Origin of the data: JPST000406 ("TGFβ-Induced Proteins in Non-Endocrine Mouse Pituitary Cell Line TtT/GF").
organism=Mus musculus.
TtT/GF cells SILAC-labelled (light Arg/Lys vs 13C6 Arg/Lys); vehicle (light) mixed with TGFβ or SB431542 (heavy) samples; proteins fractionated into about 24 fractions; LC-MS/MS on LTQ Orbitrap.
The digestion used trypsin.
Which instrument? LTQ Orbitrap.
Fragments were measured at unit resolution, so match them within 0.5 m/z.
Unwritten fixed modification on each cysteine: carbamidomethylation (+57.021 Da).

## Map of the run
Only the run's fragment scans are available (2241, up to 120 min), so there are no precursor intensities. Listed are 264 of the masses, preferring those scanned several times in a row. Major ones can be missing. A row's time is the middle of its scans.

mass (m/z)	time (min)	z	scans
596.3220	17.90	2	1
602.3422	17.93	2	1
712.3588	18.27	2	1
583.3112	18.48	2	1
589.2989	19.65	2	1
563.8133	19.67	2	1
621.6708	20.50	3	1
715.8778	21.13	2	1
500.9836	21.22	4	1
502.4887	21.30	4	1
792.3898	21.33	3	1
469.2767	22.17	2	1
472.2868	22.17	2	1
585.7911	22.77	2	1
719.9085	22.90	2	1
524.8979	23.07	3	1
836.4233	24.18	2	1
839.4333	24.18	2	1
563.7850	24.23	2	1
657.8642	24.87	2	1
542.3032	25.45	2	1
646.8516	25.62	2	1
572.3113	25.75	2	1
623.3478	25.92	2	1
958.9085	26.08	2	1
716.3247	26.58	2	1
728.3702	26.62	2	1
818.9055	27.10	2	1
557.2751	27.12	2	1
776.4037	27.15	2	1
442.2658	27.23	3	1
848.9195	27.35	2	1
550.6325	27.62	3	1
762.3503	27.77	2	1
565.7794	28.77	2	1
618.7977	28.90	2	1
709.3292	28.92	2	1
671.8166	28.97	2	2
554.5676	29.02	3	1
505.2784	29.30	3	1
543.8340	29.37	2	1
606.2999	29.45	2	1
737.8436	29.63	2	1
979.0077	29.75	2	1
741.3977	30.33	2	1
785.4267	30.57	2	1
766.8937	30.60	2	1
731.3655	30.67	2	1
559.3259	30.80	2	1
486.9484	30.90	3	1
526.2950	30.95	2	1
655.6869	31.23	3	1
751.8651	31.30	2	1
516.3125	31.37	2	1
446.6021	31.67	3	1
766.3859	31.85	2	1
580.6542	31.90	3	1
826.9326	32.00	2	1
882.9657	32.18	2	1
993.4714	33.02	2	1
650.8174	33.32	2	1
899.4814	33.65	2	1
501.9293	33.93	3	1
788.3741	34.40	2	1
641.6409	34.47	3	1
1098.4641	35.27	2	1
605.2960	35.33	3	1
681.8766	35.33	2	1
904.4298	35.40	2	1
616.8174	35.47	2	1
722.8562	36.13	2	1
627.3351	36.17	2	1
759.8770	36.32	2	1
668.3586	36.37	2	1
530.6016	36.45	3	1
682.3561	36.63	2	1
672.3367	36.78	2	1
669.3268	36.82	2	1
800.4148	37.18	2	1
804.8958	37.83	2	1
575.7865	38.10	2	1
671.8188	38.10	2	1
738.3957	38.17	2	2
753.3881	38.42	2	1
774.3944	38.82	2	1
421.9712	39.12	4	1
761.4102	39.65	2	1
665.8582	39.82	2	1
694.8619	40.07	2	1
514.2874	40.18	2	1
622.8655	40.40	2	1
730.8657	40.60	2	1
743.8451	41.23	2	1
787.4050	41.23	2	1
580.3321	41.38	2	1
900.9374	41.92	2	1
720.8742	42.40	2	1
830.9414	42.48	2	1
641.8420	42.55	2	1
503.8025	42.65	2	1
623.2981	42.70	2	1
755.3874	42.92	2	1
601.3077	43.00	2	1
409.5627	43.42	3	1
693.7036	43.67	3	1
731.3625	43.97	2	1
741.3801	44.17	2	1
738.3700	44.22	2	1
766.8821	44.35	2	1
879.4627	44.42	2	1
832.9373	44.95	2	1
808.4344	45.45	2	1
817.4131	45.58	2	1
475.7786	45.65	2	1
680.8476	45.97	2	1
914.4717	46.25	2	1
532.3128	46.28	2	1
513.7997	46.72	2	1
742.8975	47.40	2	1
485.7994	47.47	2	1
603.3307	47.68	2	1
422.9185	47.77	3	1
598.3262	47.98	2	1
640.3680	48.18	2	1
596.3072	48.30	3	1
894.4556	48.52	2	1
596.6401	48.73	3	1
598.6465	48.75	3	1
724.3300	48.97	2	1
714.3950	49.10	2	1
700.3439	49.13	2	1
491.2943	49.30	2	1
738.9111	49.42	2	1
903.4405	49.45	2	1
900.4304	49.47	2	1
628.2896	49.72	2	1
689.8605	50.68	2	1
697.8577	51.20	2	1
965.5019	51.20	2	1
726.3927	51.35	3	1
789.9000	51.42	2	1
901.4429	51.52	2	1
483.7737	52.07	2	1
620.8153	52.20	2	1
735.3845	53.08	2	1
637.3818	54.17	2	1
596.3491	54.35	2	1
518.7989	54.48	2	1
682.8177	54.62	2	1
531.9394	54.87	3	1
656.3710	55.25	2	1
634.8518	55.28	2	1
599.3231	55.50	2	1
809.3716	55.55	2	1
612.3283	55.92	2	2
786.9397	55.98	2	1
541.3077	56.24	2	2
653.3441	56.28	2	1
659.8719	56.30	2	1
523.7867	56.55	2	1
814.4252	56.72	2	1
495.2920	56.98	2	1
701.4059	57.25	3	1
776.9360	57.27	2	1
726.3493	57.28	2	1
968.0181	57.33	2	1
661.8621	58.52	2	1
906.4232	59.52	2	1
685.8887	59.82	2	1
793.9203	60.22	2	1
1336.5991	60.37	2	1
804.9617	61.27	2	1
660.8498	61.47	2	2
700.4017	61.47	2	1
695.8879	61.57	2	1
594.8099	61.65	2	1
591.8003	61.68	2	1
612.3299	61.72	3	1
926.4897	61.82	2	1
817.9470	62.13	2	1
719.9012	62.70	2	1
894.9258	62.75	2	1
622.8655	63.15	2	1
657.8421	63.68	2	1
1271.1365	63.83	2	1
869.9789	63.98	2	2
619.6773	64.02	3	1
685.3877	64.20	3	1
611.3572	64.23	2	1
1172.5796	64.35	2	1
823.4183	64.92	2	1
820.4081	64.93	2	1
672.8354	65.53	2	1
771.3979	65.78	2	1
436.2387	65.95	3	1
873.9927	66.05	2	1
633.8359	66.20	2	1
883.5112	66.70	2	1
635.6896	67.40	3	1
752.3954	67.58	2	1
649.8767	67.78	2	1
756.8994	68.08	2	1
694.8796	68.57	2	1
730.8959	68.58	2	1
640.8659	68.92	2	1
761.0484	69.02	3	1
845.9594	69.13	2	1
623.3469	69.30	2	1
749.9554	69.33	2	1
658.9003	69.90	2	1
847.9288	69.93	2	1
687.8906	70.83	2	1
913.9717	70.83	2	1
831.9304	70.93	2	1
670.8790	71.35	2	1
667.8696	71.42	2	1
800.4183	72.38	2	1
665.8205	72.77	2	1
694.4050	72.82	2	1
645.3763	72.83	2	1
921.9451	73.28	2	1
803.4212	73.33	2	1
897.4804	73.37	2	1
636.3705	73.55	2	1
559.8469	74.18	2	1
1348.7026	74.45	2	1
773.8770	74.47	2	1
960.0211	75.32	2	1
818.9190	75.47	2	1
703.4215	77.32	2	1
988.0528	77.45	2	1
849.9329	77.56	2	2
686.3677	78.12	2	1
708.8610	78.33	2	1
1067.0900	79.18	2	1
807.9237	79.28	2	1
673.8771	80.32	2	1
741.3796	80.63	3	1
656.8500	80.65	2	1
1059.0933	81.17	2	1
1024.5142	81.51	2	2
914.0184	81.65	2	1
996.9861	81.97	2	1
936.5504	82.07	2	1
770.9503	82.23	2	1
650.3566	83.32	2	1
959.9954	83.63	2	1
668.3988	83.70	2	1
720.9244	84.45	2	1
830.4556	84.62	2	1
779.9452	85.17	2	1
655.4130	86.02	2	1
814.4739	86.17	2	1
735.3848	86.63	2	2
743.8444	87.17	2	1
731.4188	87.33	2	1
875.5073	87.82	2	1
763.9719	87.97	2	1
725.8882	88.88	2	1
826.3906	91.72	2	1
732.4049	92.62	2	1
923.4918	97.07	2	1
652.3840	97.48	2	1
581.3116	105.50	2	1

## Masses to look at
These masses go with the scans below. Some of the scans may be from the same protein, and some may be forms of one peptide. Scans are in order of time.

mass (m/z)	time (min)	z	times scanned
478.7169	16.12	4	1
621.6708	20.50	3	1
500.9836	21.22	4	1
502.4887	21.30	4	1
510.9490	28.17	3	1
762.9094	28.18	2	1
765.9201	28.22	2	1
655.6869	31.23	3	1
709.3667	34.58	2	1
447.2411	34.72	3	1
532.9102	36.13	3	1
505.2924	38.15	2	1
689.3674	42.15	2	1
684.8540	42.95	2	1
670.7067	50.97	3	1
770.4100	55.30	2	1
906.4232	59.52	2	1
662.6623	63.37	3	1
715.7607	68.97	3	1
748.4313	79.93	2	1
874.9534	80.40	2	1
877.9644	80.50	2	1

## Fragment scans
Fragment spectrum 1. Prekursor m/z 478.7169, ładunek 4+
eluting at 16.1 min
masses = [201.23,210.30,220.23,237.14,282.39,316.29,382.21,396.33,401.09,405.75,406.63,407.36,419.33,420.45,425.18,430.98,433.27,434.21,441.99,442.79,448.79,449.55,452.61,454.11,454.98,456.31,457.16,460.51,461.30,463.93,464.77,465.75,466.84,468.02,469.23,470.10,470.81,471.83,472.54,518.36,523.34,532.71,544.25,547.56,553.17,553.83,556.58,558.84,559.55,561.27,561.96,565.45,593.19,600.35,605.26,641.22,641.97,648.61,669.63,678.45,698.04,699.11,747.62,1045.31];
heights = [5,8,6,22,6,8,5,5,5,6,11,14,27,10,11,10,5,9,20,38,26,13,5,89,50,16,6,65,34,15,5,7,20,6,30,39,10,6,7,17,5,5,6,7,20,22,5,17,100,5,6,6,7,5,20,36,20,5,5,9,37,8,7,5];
Shortlist: {"VHCCPHGASCDLVHTR(+6.02)": "99%"}
From: Progranulin (Grn, P28798)
Interpreted peaks: y3(2+) 210.30, b2 237.14, y2 282.39, y5(2+) 316.29, b6(2+) 396.33, y3 419.33, y3 13C 420.45, y7(2+) 454.11, b8(2+) 460.51, y4 518.36, y9(2+) 532.71, y14(3+) 559.55, y10(2+) 561.27, y15(3+) 605.26, b11(2+) 641.22, y12(2+) 678.45, b12(2+) 698.04, b13(2+) 747.62

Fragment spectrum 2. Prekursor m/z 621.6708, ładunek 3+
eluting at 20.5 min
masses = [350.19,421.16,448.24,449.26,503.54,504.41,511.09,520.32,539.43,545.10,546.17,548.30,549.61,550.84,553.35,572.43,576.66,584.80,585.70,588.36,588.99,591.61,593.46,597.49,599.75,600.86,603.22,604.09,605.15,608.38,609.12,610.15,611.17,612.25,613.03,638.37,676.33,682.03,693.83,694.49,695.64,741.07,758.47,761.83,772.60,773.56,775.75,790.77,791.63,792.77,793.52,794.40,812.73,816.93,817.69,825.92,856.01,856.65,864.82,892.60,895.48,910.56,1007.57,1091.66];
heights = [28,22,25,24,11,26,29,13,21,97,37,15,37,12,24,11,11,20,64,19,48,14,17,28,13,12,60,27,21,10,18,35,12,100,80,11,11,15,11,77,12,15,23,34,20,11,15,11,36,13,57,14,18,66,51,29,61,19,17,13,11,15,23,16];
Shortlist: {"VLQCHK(+6.02)PVHAEYLEK(+6.02)": "99%"}
From: Diphosphoinositol polyphosphate phosphohydrolase 2 (Nudt4, Q8R2U6) (or a close relative)
Interpreted peaks: y7(2+) 448.24, b9(2+) 553.35, b10(2+) or y14(3+) 588.99, b5 638.37, y11(2+) 682.03, y6 758.47, y12(2+) 761.83, b6 772.60, b6 13C 773.56, b13(2+) 791.63, y13(2+) 825.92, b14(2+) 856.01, y7 895.48, y9 1091.66

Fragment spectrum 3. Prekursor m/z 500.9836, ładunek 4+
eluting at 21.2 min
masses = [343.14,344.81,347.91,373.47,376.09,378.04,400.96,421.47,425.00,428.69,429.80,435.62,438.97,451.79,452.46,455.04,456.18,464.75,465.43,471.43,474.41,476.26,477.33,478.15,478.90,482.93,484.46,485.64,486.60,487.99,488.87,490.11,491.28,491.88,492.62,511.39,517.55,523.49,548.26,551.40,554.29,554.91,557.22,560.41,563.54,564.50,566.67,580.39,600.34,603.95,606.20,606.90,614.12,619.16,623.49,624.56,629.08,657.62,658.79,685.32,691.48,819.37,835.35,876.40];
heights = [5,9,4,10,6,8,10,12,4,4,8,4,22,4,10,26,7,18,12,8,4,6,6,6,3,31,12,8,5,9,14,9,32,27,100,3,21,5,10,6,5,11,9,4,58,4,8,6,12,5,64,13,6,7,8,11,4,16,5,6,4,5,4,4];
Shortlist: {"GQHEVHGMPSANAHNTWK": "99%"}
From: Stromal cell-derived factor 2-like protein 1 (Sdf2l1, Q9ESP1)
Interpreted peaks: b6(2+) 344.81, b7(2+) 373.47, b11(3+) 378.04, b8(2+) or y12(3+) 438.97, y8(2+) 471.43, y13(3+) 484.46, y4 548.26, b5 551.40, b11-H2O(2+) or b16(3+) 557.22, y10(2+) 563.54, y16(3+) 606.20, y12(2+) 657.62, y5 685.32, b8 876.40

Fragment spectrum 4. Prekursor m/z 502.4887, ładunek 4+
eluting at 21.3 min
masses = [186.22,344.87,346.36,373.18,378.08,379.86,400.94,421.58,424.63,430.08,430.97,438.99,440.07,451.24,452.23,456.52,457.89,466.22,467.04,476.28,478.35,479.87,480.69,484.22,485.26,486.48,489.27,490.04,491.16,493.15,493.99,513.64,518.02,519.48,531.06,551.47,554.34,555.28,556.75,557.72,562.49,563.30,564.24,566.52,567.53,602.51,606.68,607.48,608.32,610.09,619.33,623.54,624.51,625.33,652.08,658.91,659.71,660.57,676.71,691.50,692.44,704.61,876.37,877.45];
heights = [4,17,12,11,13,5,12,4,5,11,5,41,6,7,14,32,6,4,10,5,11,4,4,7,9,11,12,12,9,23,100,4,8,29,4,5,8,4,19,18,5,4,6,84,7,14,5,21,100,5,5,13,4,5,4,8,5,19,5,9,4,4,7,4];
Relative to scan 3, the neutral mass is about 6.02 Da heavier. Shared peaks include that scan's b6(2+) and b7(2+). Moved by the same mass, divided by the ion's charge: scan 3's y4 to 554.34, y5 to 691.50, y12(2+) to 660.57, y13(3+) to 486.48, y16(3+) to 608.32.
Shortlist: {"GQHEVHGMPSANAHNTWK(+6.02)": "99%"}
From: Stromal cell-derived factor 2-like protein 1 (Sdf2l1, Q9ESP1)
Interpreted peaks: b2 186.22, b6(2+) 344.87, y5(2+) 346.36, b7(2+) 373.18, y10(3+) or b11(3+) 378.08, b8(2+) or y7(2+) 438.99, b4 452.23, b9-H2O(2+) 478.35, y13(3+) 486.48, y14(3+) 519.48, y4 554.34, y10(2+) or b11(2+) 566.52, y16(3+) 608.32, b13(2+) 658.91, y12(2+) 660.57, y5 691.50, y5 13C 692.44

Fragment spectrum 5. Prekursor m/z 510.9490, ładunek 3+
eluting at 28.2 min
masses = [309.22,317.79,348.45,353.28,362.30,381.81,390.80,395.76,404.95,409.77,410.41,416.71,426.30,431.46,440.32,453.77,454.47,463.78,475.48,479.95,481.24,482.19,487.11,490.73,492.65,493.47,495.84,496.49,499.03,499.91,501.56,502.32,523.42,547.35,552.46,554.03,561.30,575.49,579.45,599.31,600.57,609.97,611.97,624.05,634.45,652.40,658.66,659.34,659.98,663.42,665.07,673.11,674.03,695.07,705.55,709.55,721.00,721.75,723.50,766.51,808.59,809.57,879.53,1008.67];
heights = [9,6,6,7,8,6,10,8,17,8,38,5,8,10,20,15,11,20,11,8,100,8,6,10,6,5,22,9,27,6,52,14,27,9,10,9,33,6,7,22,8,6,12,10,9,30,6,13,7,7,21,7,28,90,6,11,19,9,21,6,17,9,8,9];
Shortlist: {"LAQGHTTVAELTQR(+6.02)": "99%"}
From: Plectin (Plec, Q9QXS1)
Interpreted peaks: y2 309.22, y6(2+) 362.30, b8(2+) 404.95, y3 410.41, b9-H2O(2+) 431.46, b9(2+) 440.32, y4 523.42, b11-H2O(2+) 552.46, b11(2+) 561.30, y11(2+) 609.97, b12(2+) 611.97, y5-H2O 634.45, y5 652.40, y12(2+) 674.03, y6-H2O 705.55, b7 or y13(2+) 709.55, y6 723.50, b8 808.59, b8 13C 809.57, b9 879.53, b10 1008.67

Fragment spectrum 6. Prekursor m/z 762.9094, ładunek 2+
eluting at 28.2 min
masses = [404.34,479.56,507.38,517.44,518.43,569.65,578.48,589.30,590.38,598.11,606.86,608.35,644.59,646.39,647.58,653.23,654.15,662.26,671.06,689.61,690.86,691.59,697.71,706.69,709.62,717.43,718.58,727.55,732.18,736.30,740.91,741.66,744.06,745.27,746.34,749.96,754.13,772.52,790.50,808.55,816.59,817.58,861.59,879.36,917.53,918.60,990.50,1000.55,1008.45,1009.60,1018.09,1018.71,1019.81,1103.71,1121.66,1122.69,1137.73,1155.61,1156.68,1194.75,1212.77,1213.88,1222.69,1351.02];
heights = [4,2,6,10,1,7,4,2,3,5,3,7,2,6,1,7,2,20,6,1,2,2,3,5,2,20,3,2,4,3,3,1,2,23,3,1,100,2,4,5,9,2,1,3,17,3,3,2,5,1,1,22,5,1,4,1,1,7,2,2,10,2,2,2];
Compared with scan 5, this peptide measures about 6.02 Da lighter. Recurring here: scan 5's b8 and b10. Moved by the same mass, divided by the ion's charge: that scan's y3 to 404.34, y4 to 517.44, y5 to 646.39, y6 to 717.43, y11(2+) to 606.86.
Shortlist: {"LAQGHTTVAELTQR": "99%"}
From: Plectin (Plec, Q9QXS1)
Interpreted peaks: y3 404.34, b5 507.38, y4 517.44, y4 13C 518.43, y10(2+) 578.48, b6-H2O 590.38, y11(2+) 606.86, b6 608.35, y5 646.39, y5 13C 647.58, y12(2+) 671.06, y13(2+) 706.69, y6 717.43, y6 13C 718.58, p-H2O(2+) 754.13, b8-H2O 790.50, b8 808.55, y7 816.59, y7 13C 817.58, y8 917.53, y8 13C 918.60, b10-H2O 990.50, b10 1008.45, b10 13C 1009.60, y9 1018.71, y9 13C 1019.81, b11 1121.66, b11 13C 1122.69, y10 1155.61, y10 13C 1156.68, y11 1212.77, y11 13C 1213.88, b12 1222.69

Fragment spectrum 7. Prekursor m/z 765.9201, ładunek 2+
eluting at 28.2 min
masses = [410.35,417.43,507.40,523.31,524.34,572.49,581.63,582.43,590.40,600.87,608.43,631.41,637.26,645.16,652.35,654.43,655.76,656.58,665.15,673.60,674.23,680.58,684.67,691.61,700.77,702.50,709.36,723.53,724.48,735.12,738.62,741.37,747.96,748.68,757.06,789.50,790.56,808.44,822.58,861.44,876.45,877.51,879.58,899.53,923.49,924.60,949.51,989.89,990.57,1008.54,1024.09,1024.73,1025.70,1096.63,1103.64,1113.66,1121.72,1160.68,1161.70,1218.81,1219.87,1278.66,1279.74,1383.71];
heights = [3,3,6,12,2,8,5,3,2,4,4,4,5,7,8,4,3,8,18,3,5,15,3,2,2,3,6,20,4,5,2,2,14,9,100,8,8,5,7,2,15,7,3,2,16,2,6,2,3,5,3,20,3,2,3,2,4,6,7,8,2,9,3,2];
Same neutral mass as scan 5, in a different charge state and at about the same time. The peaks in common include that scan's b8, b9, b10, y3, y4, y5 and y6.
Shortlist: {"LAQGHTTVAELTQR(+6.02)": "99%"}
From: Plectin (Plec, Q9QXS1)
Interpreted peaks: y3 410.35, b5 507.40, y4 523.31, y4 13C 524.34, b6-H2O 590.40, b6 608.43, y5 652.35, y12-H2O(2+) 665.15, y6 723.53, y6 13C 724.48, p-H2O(2+) 757.06, b8-H2O 790.56, b8 808.44, y7 822.58, b9-H2O 861.44, b9 879.58, y8 923.49, y8 13C 924.60, b10-H2O 990.57, b10 1008.54, y9 1024.73, y9 13C 1025.70, b11-H2O 1103.64, b11 1121.72, y10 1161.70, y11 1218.81, y11 13C 1219.87

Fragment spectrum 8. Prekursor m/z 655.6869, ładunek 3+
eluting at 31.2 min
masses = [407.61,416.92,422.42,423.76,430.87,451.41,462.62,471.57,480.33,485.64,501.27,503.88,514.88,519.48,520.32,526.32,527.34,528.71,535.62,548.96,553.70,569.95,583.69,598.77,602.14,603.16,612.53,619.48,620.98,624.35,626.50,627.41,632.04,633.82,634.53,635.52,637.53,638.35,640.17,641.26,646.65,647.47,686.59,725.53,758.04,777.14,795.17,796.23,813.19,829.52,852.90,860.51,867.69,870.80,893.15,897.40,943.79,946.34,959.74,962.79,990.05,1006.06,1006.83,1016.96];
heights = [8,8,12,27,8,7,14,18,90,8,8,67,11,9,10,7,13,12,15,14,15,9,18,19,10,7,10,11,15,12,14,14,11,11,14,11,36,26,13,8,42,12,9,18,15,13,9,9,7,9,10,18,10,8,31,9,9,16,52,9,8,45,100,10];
Shortlist: {"R(+6.02)QEQIQAVPIANCQAAR(+6.02)": "45%"}
From: Plectin (Plec, Q9QXS1), if the peptide is right
Interpreted peaks: b7(2+) 430.87, y4 451.41, b8(2+) 480.33, y9(2+) 503.88, y10(2+) 553.70, b11(2+) 620.98, y6 725.53, b13(2+) 758.04, b14-H2O(2+) 813.19, b7 860.51, b16(2+) 893.15, b8 959.74, y9 1006.83

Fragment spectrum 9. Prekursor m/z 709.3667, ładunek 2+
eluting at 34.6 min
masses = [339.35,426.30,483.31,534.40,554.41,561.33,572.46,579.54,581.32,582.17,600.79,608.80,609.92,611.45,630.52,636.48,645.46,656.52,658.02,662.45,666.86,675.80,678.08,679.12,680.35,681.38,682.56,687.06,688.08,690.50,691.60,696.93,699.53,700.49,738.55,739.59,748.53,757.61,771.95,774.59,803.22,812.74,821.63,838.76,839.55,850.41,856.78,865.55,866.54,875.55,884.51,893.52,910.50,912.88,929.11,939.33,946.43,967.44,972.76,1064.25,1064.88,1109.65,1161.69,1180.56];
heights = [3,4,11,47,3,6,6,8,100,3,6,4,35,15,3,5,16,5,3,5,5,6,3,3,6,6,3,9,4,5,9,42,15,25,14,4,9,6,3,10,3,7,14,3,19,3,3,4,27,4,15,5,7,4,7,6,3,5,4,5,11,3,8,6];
Shortlist: {"GAAGPPGATGFPGAAGR(+6.02)": "99%"}
From: Collagen alpha-1(I) chain (Col1a1, P11087)
Interpreted peaks: y6 534.40, b8-H2O 561.33, y13(2+) 581.32, y14(2+) 609.92, y15(2+) 645.46, b9-H2O 662.45, b9 680.35, y7 681.38, y7 13C 682.56, p-H2O(2+) 700.49, y8 738.55, y8 13C 739.59, y9 839.55, b11-H2O 866.54, b11 884.51, y10-NH3 893.52, y10 910.50, b14 1109.65, y13 1161.69

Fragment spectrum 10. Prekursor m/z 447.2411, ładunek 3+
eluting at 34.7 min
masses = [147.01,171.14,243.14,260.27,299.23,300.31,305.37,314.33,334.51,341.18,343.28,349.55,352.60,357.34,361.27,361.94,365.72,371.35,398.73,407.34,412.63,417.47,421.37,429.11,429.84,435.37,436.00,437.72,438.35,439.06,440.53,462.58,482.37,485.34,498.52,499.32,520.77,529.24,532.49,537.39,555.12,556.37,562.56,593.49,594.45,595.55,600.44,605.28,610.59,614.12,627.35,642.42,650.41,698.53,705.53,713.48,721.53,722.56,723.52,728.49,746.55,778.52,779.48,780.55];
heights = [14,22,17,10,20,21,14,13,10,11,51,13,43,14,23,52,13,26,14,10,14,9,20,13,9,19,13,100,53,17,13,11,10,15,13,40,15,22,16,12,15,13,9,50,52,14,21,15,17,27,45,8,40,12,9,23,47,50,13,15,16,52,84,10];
Shortlist: {"LYHDIAQQAFK(+6.02)": "99%"}
From: Eukaryotic translation initiation factor 3 subunit A (Eif3a, P23116)
Interpreted peaks: y2 300.31, y5(2+) 314.33, b6(2+) 357.34, y3 371.35, b7(2+) 421.37, y4-NH3 482.37, b8(2+) 485.34, y4 499.32, b9(2+) 520.77, b4 529.24, y9(2+) 532.49, b10(2+) 594.45, y10(2+) 614.12, y5 627.35, b5 642.42, y6 698.53, b6 713.48

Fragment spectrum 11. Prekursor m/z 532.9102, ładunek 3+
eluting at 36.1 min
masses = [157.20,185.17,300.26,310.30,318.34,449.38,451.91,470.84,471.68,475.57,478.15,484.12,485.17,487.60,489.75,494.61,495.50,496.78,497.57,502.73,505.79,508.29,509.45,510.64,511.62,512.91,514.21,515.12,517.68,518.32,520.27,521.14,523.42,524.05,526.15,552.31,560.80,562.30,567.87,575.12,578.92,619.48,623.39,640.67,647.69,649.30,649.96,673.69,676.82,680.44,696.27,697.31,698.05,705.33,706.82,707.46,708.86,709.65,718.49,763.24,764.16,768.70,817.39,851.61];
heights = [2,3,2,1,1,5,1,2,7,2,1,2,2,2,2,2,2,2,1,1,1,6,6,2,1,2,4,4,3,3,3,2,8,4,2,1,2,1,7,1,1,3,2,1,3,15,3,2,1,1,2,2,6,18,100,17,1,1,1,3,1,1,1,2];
Shortlist: {"ALDYCHSMGIMHR(+6.02)": "99%"}
From: Casein kinase II subunit alpha (Csnk2a1, Q60737)
Interpreted peaks: b2 185.17, y3 449.38, b8(2+) 489.75, b9(2+) 518.32, y9(2+) 567.87, y5 619.48, y10(2+) 649.30, y11(2+) 706.82

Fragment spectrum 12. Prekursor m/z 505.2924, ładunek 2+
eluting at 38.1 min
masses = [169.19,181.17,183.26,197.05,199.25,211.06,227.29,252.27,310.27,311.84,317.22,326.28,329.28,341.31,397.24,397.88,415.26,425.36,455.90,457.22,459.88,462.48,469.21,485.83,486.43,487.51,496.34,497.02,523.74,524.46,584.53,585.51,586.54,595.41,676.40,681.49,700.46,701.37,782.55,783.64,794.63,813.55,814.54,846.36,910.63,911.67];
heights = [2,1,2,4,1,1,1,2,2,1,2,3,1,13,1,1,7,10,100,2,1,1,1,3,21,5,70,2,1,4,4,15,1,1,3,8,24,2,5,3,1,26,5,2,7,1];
Shortlist: {"VPLDVAYAR(+6.02)": "99%"}
From: Plectin (Plec, Q9QXS1)
Interpreted peaks: b2 197.05, y3 415.26, b4 425.36, y8(2+) 455.90, y4 486.43, y4 13C 487.51, p-H2O(2+) 496.34, b5 524.46, y5 585.51, y5 13C 586.54, y6 700.46, y6 13C 701.37, y7 813.55, y7 13C 814.54, y8 910.63, y8 13C 911.67

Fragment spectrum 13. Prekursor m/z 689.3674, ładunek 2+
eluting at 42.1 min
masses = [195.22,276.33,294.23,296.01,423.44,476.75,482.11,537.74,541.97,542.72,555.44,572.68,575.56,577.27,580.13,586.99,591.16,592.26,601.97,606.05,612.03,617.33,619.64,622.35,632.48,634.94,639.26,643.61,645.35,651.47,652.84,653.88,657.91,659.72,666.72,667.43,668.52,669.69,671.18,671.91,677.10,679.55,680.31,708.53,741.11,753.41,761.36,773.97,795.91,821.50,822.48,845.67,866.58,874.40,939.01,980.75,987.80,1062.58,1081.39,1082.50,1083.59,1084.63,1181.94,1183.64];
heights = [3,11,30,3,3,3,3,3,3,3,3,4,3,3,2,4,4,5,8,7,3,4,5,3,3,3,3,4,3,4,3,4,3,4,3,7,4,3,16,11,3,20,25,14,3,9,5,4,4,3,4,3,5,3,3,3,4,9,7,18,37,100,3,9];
Shortlist: {"GHVPLIAVCDYK(+6.02)": "99%"}
From: Plectin (Plec, Q9QXS1)
Interpreted peaks: b2 195.22, b3 294.23, y4 591.16, b6 617.33, p-H2O(2+) 680.31, y6 761.36, y7 874.40, b10 1062.58, y9 1084.63, y10 1183.64

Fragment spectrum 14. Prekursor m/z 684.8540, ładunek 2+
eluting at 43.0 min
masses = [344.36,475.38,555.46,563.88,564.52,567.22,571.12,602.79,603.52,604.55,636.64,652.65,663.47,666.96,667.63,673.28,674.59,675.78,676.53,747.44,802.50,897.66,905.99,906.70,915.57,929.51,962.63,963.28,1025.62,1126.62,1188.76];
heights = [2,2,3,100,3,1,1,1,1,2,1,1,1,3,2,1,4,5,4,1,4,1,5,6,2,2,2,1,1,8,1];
Shortlist: {"LEPNLQAQMYR(+6.02)": "99%"}
From: AP-2 complex subunit alpha-2 (Ap2a2, P17427)
Interpreted peaks: y9(2+) 563.88, y5 674.59, p-H2O(2+) 675.78, y6 802.50, y7 915.57, y9 1126.62

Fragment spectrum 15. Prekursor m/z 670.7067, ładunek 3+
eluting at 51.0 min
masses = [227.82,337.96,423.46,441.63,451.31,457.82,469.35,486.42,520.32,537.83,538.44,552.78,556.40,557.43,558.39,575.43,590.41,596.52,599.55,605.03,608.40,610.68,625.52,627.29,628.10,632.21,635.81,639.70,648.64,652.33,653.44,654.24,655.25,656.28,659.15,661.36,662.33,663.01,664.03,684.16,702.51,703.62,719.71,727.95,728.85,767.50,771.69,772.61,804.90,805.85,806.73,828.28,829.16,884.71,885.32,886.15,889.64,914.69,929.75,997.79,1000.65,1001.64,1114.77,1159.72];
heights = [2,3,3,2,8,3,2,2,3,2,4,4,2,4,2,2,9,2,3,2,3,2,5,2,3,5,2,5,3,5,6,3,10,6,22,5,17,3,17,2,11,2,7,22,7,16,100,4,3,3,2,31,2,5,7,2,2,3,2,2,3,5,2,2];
Shortlist: {"ELLLSQPGTAANIPSHVTR(+6.02)": "99%"}
From: Synaptosomal-associated protein 47 (Snap47, Q8R570)
Interpreted peaks: b4-H2O 451.31, b4 469.35, b5 556.40, y17(3+) 590.41, y13(2+) 664.03, y6 702.51, y14(2+) 727.95, y15(2+) 771.69, y16(2+) 828.28, y17(2+) 884.71, y9 1000.65

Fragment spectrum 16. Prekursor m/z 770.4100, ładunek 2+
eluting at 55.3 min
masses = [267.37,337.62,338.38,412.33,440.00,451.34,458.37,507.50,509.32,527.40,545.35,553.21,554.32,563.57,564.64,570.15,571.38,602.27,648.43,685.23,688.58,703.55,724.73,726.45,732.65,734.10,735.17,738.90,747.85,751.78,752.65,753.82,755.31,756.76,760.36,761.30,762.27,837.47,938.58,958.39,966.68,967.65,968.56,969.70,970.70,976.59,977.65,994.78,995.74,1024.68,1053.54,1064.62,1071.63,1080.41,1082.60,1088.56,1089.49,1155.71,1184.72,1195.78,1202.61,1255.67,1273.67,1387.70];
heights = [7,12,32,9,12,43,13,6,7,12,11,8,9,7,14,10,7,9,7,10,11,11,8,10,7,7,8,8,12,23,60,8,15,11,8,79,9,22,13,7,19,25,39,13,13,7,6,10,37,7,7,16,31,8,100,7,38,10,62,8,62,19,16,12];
Shortlist: {"AGDTLSGTCLLIANK(+6.02)": "99%"}
From: Histone-arginine methyltransferase CARM1 (Carm1, Q9WVG6)
Interpreted peaks: y2 267.37, y3 338.38, y4 451.34, b5 458.37, b6-H2O 527.40, b6 545.35, b7 602.27, y14(2+) 735.17, p-H2O(2+) 761.30, y7 837.47, y8 938.58, b10-H2O 958.39, b10 976.59, y9 995.74, y10-H2O 1064.62, b11-H2O 1071.63, y10 1082.60, b11 1089.49, b12-H2O 1184.72, y11 1195.78, b12 1202.61, b13-H2O 1255.67, b13 1273.67, b14 1387.70

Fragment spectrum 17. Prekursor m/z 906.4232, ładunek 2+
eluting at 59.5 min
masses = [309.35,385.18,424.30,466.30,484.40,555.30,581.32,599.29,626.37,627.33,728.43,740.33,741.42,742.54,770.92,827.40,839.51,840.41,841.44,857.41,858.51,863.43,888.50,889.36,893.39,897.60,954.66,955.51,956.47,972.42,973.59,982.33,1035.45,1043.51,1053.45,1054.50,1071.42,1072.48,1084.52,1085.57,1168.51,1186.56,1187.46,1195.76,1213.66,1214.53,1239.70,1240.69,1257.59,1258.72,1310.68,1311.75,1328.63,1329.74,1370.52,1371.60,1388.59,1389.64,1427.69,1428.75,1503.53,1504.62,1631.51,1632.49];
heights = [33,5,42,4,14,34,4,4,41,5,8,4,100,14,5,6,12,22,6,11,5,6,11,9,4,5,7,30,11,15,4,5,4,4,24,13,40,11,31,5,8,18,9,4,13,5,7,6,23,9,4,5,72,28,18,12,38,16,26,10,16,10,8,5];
Shortlist: {"ASLLVDEEDVDAMDQR(+6.02)": "99%"}
From: Nuclear pore complex protein Nup98-Nup96 (Nup98, Q6PFD9)
Interpreted peaks: y2 309.35, b4 385.18, y3 424.30, b5-H2O 466.30, b5 484.40, y4 555.30, b6-H2O 581.32, b6 599.29, y5 626.37, y5 13C 627.33, b7 728.43, y6 741.42, y6 13C 742.54, y13(2+) 770.92, y14(2+) 827.40, b8-H2O 839.51, y7 840.41, y7 13C 841.44, b8 857.41, b8 13C 858.51, p-H2O(2+) 897.60, y8 955.51, y8 13C 956.47, b9 972.42, b9 13C 973.59, a10 1043.51, b10 1071.42, b10 13C 1072.48, y9 1084.52, y9 13C 1085.57, b11-H2O 1168.51, b11 1186.56, b11 13C 1187.46, y10 1213.66, y10 13C 1214.53, b12-H2O 1239.70, b12-H2O 13C 1240.69, b12 1257.59, b12 13C 1258.72, y11-H2O 1310.68, y11 1328.63, y11 13C 1329.74, b13 1388.59, b13 13C 1389.64, y12 1427.69, y12 13C 1428.75

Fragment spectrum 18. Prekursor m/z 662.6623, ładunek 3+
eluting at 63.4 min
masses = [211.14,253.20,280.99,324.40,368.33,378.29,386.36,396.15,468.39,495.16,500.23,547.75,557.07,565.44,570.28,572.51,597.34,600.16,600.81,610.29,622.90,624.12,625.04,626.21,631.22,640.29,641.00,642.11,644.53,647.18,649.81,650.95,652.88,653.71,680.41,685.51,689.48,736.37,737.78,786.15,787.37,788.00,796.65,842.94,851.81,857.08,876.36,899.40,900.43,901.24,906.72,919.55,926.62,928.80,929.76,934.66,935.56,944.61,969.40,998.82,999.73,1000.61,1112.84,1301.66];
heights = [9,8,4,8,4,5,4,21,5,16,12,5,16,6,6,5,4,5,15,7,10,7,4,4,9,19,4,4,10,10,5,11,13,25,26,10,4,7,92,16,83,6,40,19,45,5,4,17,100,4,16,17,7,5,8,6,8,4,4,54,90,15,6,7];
Shortlist: {"WPEVDDDSIEDLGEVK(+6.02)K(+6.02)": "99%"}
From: Density-regulated protein (Denr, Q9CQJ6)
Interpreted peaks: y3-H2O 368.33, y3 386.36, y10(2+) 565.44, y5 572.51, y16(3+) 600.81, y11(2+) 622.90, y12(2+) 680.41, y6 685.51, b13(2+) 736.37, y13(2+) 737.78, y14(2+) 787.37, y15-H2O(2+) 842.94, y15(2+) 851.81, y16(2+) 900.43, b11 1301.66

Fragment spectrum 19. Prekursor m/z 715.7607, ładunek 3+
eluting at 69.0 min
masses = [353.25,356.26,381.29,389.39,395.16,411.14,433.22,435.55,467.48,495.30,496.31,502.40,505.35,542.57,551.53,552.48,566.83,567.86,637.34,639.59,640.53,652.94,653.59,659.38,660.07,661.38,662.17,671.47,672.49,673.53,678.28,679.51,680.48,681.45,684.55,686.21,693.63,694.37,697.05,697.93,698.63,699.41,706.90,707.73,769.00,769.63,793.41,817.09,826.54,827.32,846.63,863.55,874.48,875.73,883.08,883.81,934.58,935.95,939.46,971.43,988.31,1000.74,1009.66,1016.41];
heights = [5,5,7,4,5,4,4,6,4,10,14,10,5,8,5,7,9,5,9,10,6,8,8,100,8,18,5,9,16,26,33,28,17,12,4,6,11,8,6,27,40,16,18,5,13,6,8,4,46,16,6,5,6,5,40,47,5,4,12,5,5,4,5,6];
Shortlist: {"IGPILDTNALQGEVK(+6.02)PVLQK(+6.02)": "90%"}
From: Serine/threonine-protein phosphatase 2A 65 kDa regulatory subunit A beta isoform (Ppp2r1b, Q7TNP2)
Interpreted peaks: b4 381.29, y18(3+) 659.38, y12(2+) 661.38, y19(3+) 678.28, y14(2+) 769.00, y15(2+) 826.54, y16(2+) 883.08, y8-H2O 934.58, y17(2+) 939.46, y9 1009.66

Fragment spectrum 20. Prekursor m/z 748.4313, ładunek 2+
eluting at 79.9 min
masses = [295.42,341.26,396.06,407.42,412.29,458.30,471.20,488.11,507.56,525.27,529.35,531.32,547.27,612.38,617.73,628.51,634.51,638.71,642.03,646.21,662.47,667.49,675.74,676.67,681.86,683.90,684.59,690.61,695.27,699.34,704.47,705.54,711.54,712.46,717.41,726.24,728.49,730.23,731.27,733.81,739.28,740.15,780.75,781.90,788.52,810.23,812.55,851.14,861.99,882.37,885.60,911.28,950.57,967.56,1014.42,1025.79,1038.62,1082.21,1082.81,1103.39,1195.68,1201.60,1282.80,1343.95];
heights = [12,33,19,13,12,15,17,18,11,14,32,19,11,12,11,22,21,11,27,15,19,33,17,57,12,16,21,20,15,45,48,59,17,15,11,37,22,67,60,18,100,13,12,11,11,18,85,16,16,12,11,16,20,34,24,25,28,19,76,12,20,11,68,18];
Shortlist: {"NVSLGNVLAVAYAAK(+6.02)": "99%"}
From: Dipeptidyl peptidase 3 (Dpp3, Q99KK7)
Interpreted peaks: y3 295.42, y4 458.30, b5 471.20, y5 529.35, y6 628.51, y13(2+) 642.03, b7 684.59, y7 699.34, p-H2O(2+) 739.28, y8 812.55, b10-NH3 950.57, b10 967.56, y10 1025.79, b11 1038.62, y11 1082.81, y12 1195.68, b12 1201.60, y13 1282.80, b14 1343.95

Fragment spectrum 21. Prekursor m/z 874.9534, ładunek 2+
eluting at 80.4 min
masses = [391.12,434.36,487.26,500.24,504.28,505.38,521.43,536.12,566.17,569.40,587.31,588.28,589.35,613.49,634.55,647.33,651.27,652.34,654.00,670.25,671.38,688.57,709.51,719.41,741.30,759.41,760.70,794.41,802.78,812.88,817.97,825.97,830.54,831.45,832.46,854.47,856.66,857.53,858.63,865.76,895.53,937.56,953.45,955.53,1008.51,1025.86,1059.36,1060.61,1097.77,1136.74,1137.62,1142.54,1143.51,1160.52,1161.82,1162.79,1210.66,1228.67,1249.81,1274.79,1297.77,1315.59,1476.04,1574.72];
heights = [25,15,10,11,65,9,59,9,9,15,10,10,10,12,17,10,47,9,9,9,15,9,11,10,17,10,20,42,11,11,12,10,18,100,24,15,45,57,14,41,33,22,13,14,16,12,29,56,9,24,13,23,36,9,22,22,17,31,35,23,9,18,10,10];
Shortlist: {"ISDALLQLTCISCVR": "99%"}
From: Inverted formin-2 (Inf2, Q0GNC1)
Interpreted peaks: y3 434.36, b5 500.24, y4 521.43, b6 613.49, y5 634.55, y6 794.41, b8 854.47, p-H2O(2+) 865.76, y7 895.53, b9-H2O 937.56, b9 955.53, y8 1008.51, b10-H2O 1097.77, y9 1136.74, y9 13C 1137.62, b11-H2O 1210.66, b11 1228.67, y10 1249.81, b12-H2O 1297.77, b14 1574.72

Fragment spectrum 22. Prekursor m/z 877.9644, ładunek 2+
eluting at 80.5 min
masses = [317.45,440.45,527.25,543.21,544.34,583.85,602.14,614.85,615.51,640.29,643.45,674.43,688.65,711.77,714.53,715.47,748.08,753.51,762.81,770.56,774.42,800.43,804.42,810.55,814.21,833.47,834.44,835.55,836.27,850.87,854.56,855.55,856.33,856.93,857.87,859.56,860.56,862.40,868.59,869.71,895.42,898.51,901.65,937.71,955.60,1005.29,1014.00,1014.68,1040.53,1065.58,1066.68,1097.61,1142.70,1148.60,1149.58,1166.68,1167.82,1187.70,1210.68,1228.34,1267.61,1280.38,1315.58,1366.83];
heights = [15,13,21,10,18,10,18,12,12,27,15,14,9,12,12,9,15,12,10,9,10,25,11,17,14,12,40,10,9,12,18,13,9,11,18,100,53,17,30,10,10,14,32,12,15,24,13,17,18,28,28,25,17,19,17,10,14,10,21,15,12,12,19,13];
Against scan 21, the neutral mass is about 6.02 Da heavier. Recurring here: scan 21's b8 and b9. Shifted by that mass: that scan's y3 to 440.45, y4 to 527.25, y5 to 640.29, y6 to 800.43, y7 to 901.65.
Shortlist: {"ISDALLQLTCISCVR(+6.02)": "99%"}
From: Inverted formin-2 (Inf2, Q0GNC1)
Interpreted peaks: y3 440.45, y4 527.25, y5 640.29, y6 800.43, b8 854.56, y7 901.65, b9 955.60, y8 1014.68, b10-H2O 1097.61, y9 1142.70, b11-H2O 1210.68, b12 1315.58

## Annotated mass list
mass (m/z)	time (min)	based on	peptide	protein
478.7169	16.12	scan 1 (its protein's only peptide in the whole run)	VHCCPHGASCDLVHTR(+6.02)	Grn (rests on one peptide)
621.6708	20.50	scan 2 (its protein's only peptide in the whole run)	VLQCHK(+6.02)PVHAEYLEK(+6.02)	Nudt4 (or a close relative) (rests on one peptide)
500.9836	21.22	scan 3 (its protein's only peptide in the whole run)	GQHEVHGMPSANAHNTWK	Sdf2l1 (rests on one peptide)
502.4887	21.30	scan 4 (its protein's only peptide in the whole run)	GQHEVHGMPSANAHNTWK(+6.02)	Sdf2l1 (rests on one peptide)
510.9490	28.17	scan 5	LAQGHTTVAELTQR(+6.02)	Plec
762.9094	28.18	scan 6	LAQGHTTVAELTQR	Plec
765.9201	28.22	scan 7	LAQGHTTVAELTQR(+6.02)	Plec
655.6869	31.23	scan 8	R(+6.02)QEQIQAVPIANCQAAR(+6.02) (only a guess)	Plec, if the peptide is right
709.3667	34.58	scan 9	GAAGPPGATGFPGAAGR(+6.02)	Col1a1
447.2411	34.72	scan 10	LYHDIAQQAFK(+6.02)	Eif3a
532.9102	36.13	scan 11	ALDYCHSMGIMHR(+6.02)	Csnk2a1
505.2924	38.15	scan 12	VPLDVAYAR(+6.02)	Plec
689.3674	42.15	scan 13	GHVPLIAVCDYK(+6.02)	Plec
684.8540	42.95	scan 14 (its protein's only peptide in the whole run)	LEPNLQAQMYR(+6.02)	Ap2a2 (rests on one peptide)
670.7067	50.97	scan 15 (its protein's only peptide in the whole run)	ELLLSQPGTAANIPSHVTR(+6.02)	Snap47 (rests on one peptide)
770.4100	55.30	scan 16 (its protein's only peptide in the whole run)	AGDTLSGTCLLIANK(+6.02)	Carm1 (rests on one peptide)
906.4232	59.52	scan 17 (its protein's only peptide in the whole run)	ASLLVDEEDVDAMDQR(+6.02)	Nup98 (rests on one peptide)
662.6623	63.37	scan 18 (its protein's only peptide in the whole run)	WPEVDDDSIEDLGEVK(+6.02)K(+6.02)	Denr (rests on one peptide)
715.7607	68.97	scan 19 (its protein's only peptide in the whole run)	IGPILDTNALQGEVK(+6.02)PVLQK(+6.02)	Ppp2r1b (rests on one peptide)
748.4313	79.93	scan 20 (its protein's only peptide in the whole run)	NVSLGNVLAVAYAAK(+6.02)	Dpp3 (rests on one peptide)
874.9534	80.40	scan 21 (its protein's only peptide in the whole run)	ISDALLQLTCISCVR	Inf2 (rests on one peptide)
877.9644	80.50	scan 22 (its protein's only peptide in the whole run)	ISDALLQLTCISCVR(+6.02)	Inf2 (rests on one peptide)

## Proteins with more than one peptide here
- Scans 5, 6, 7, 12 and 13: 3 peptides of Plectin (Plec, Q9QXS1). These scans cover residues 950-961, 2816-2829 and 3296-3304 of its 4691 residues. Scan 8 may belong here too.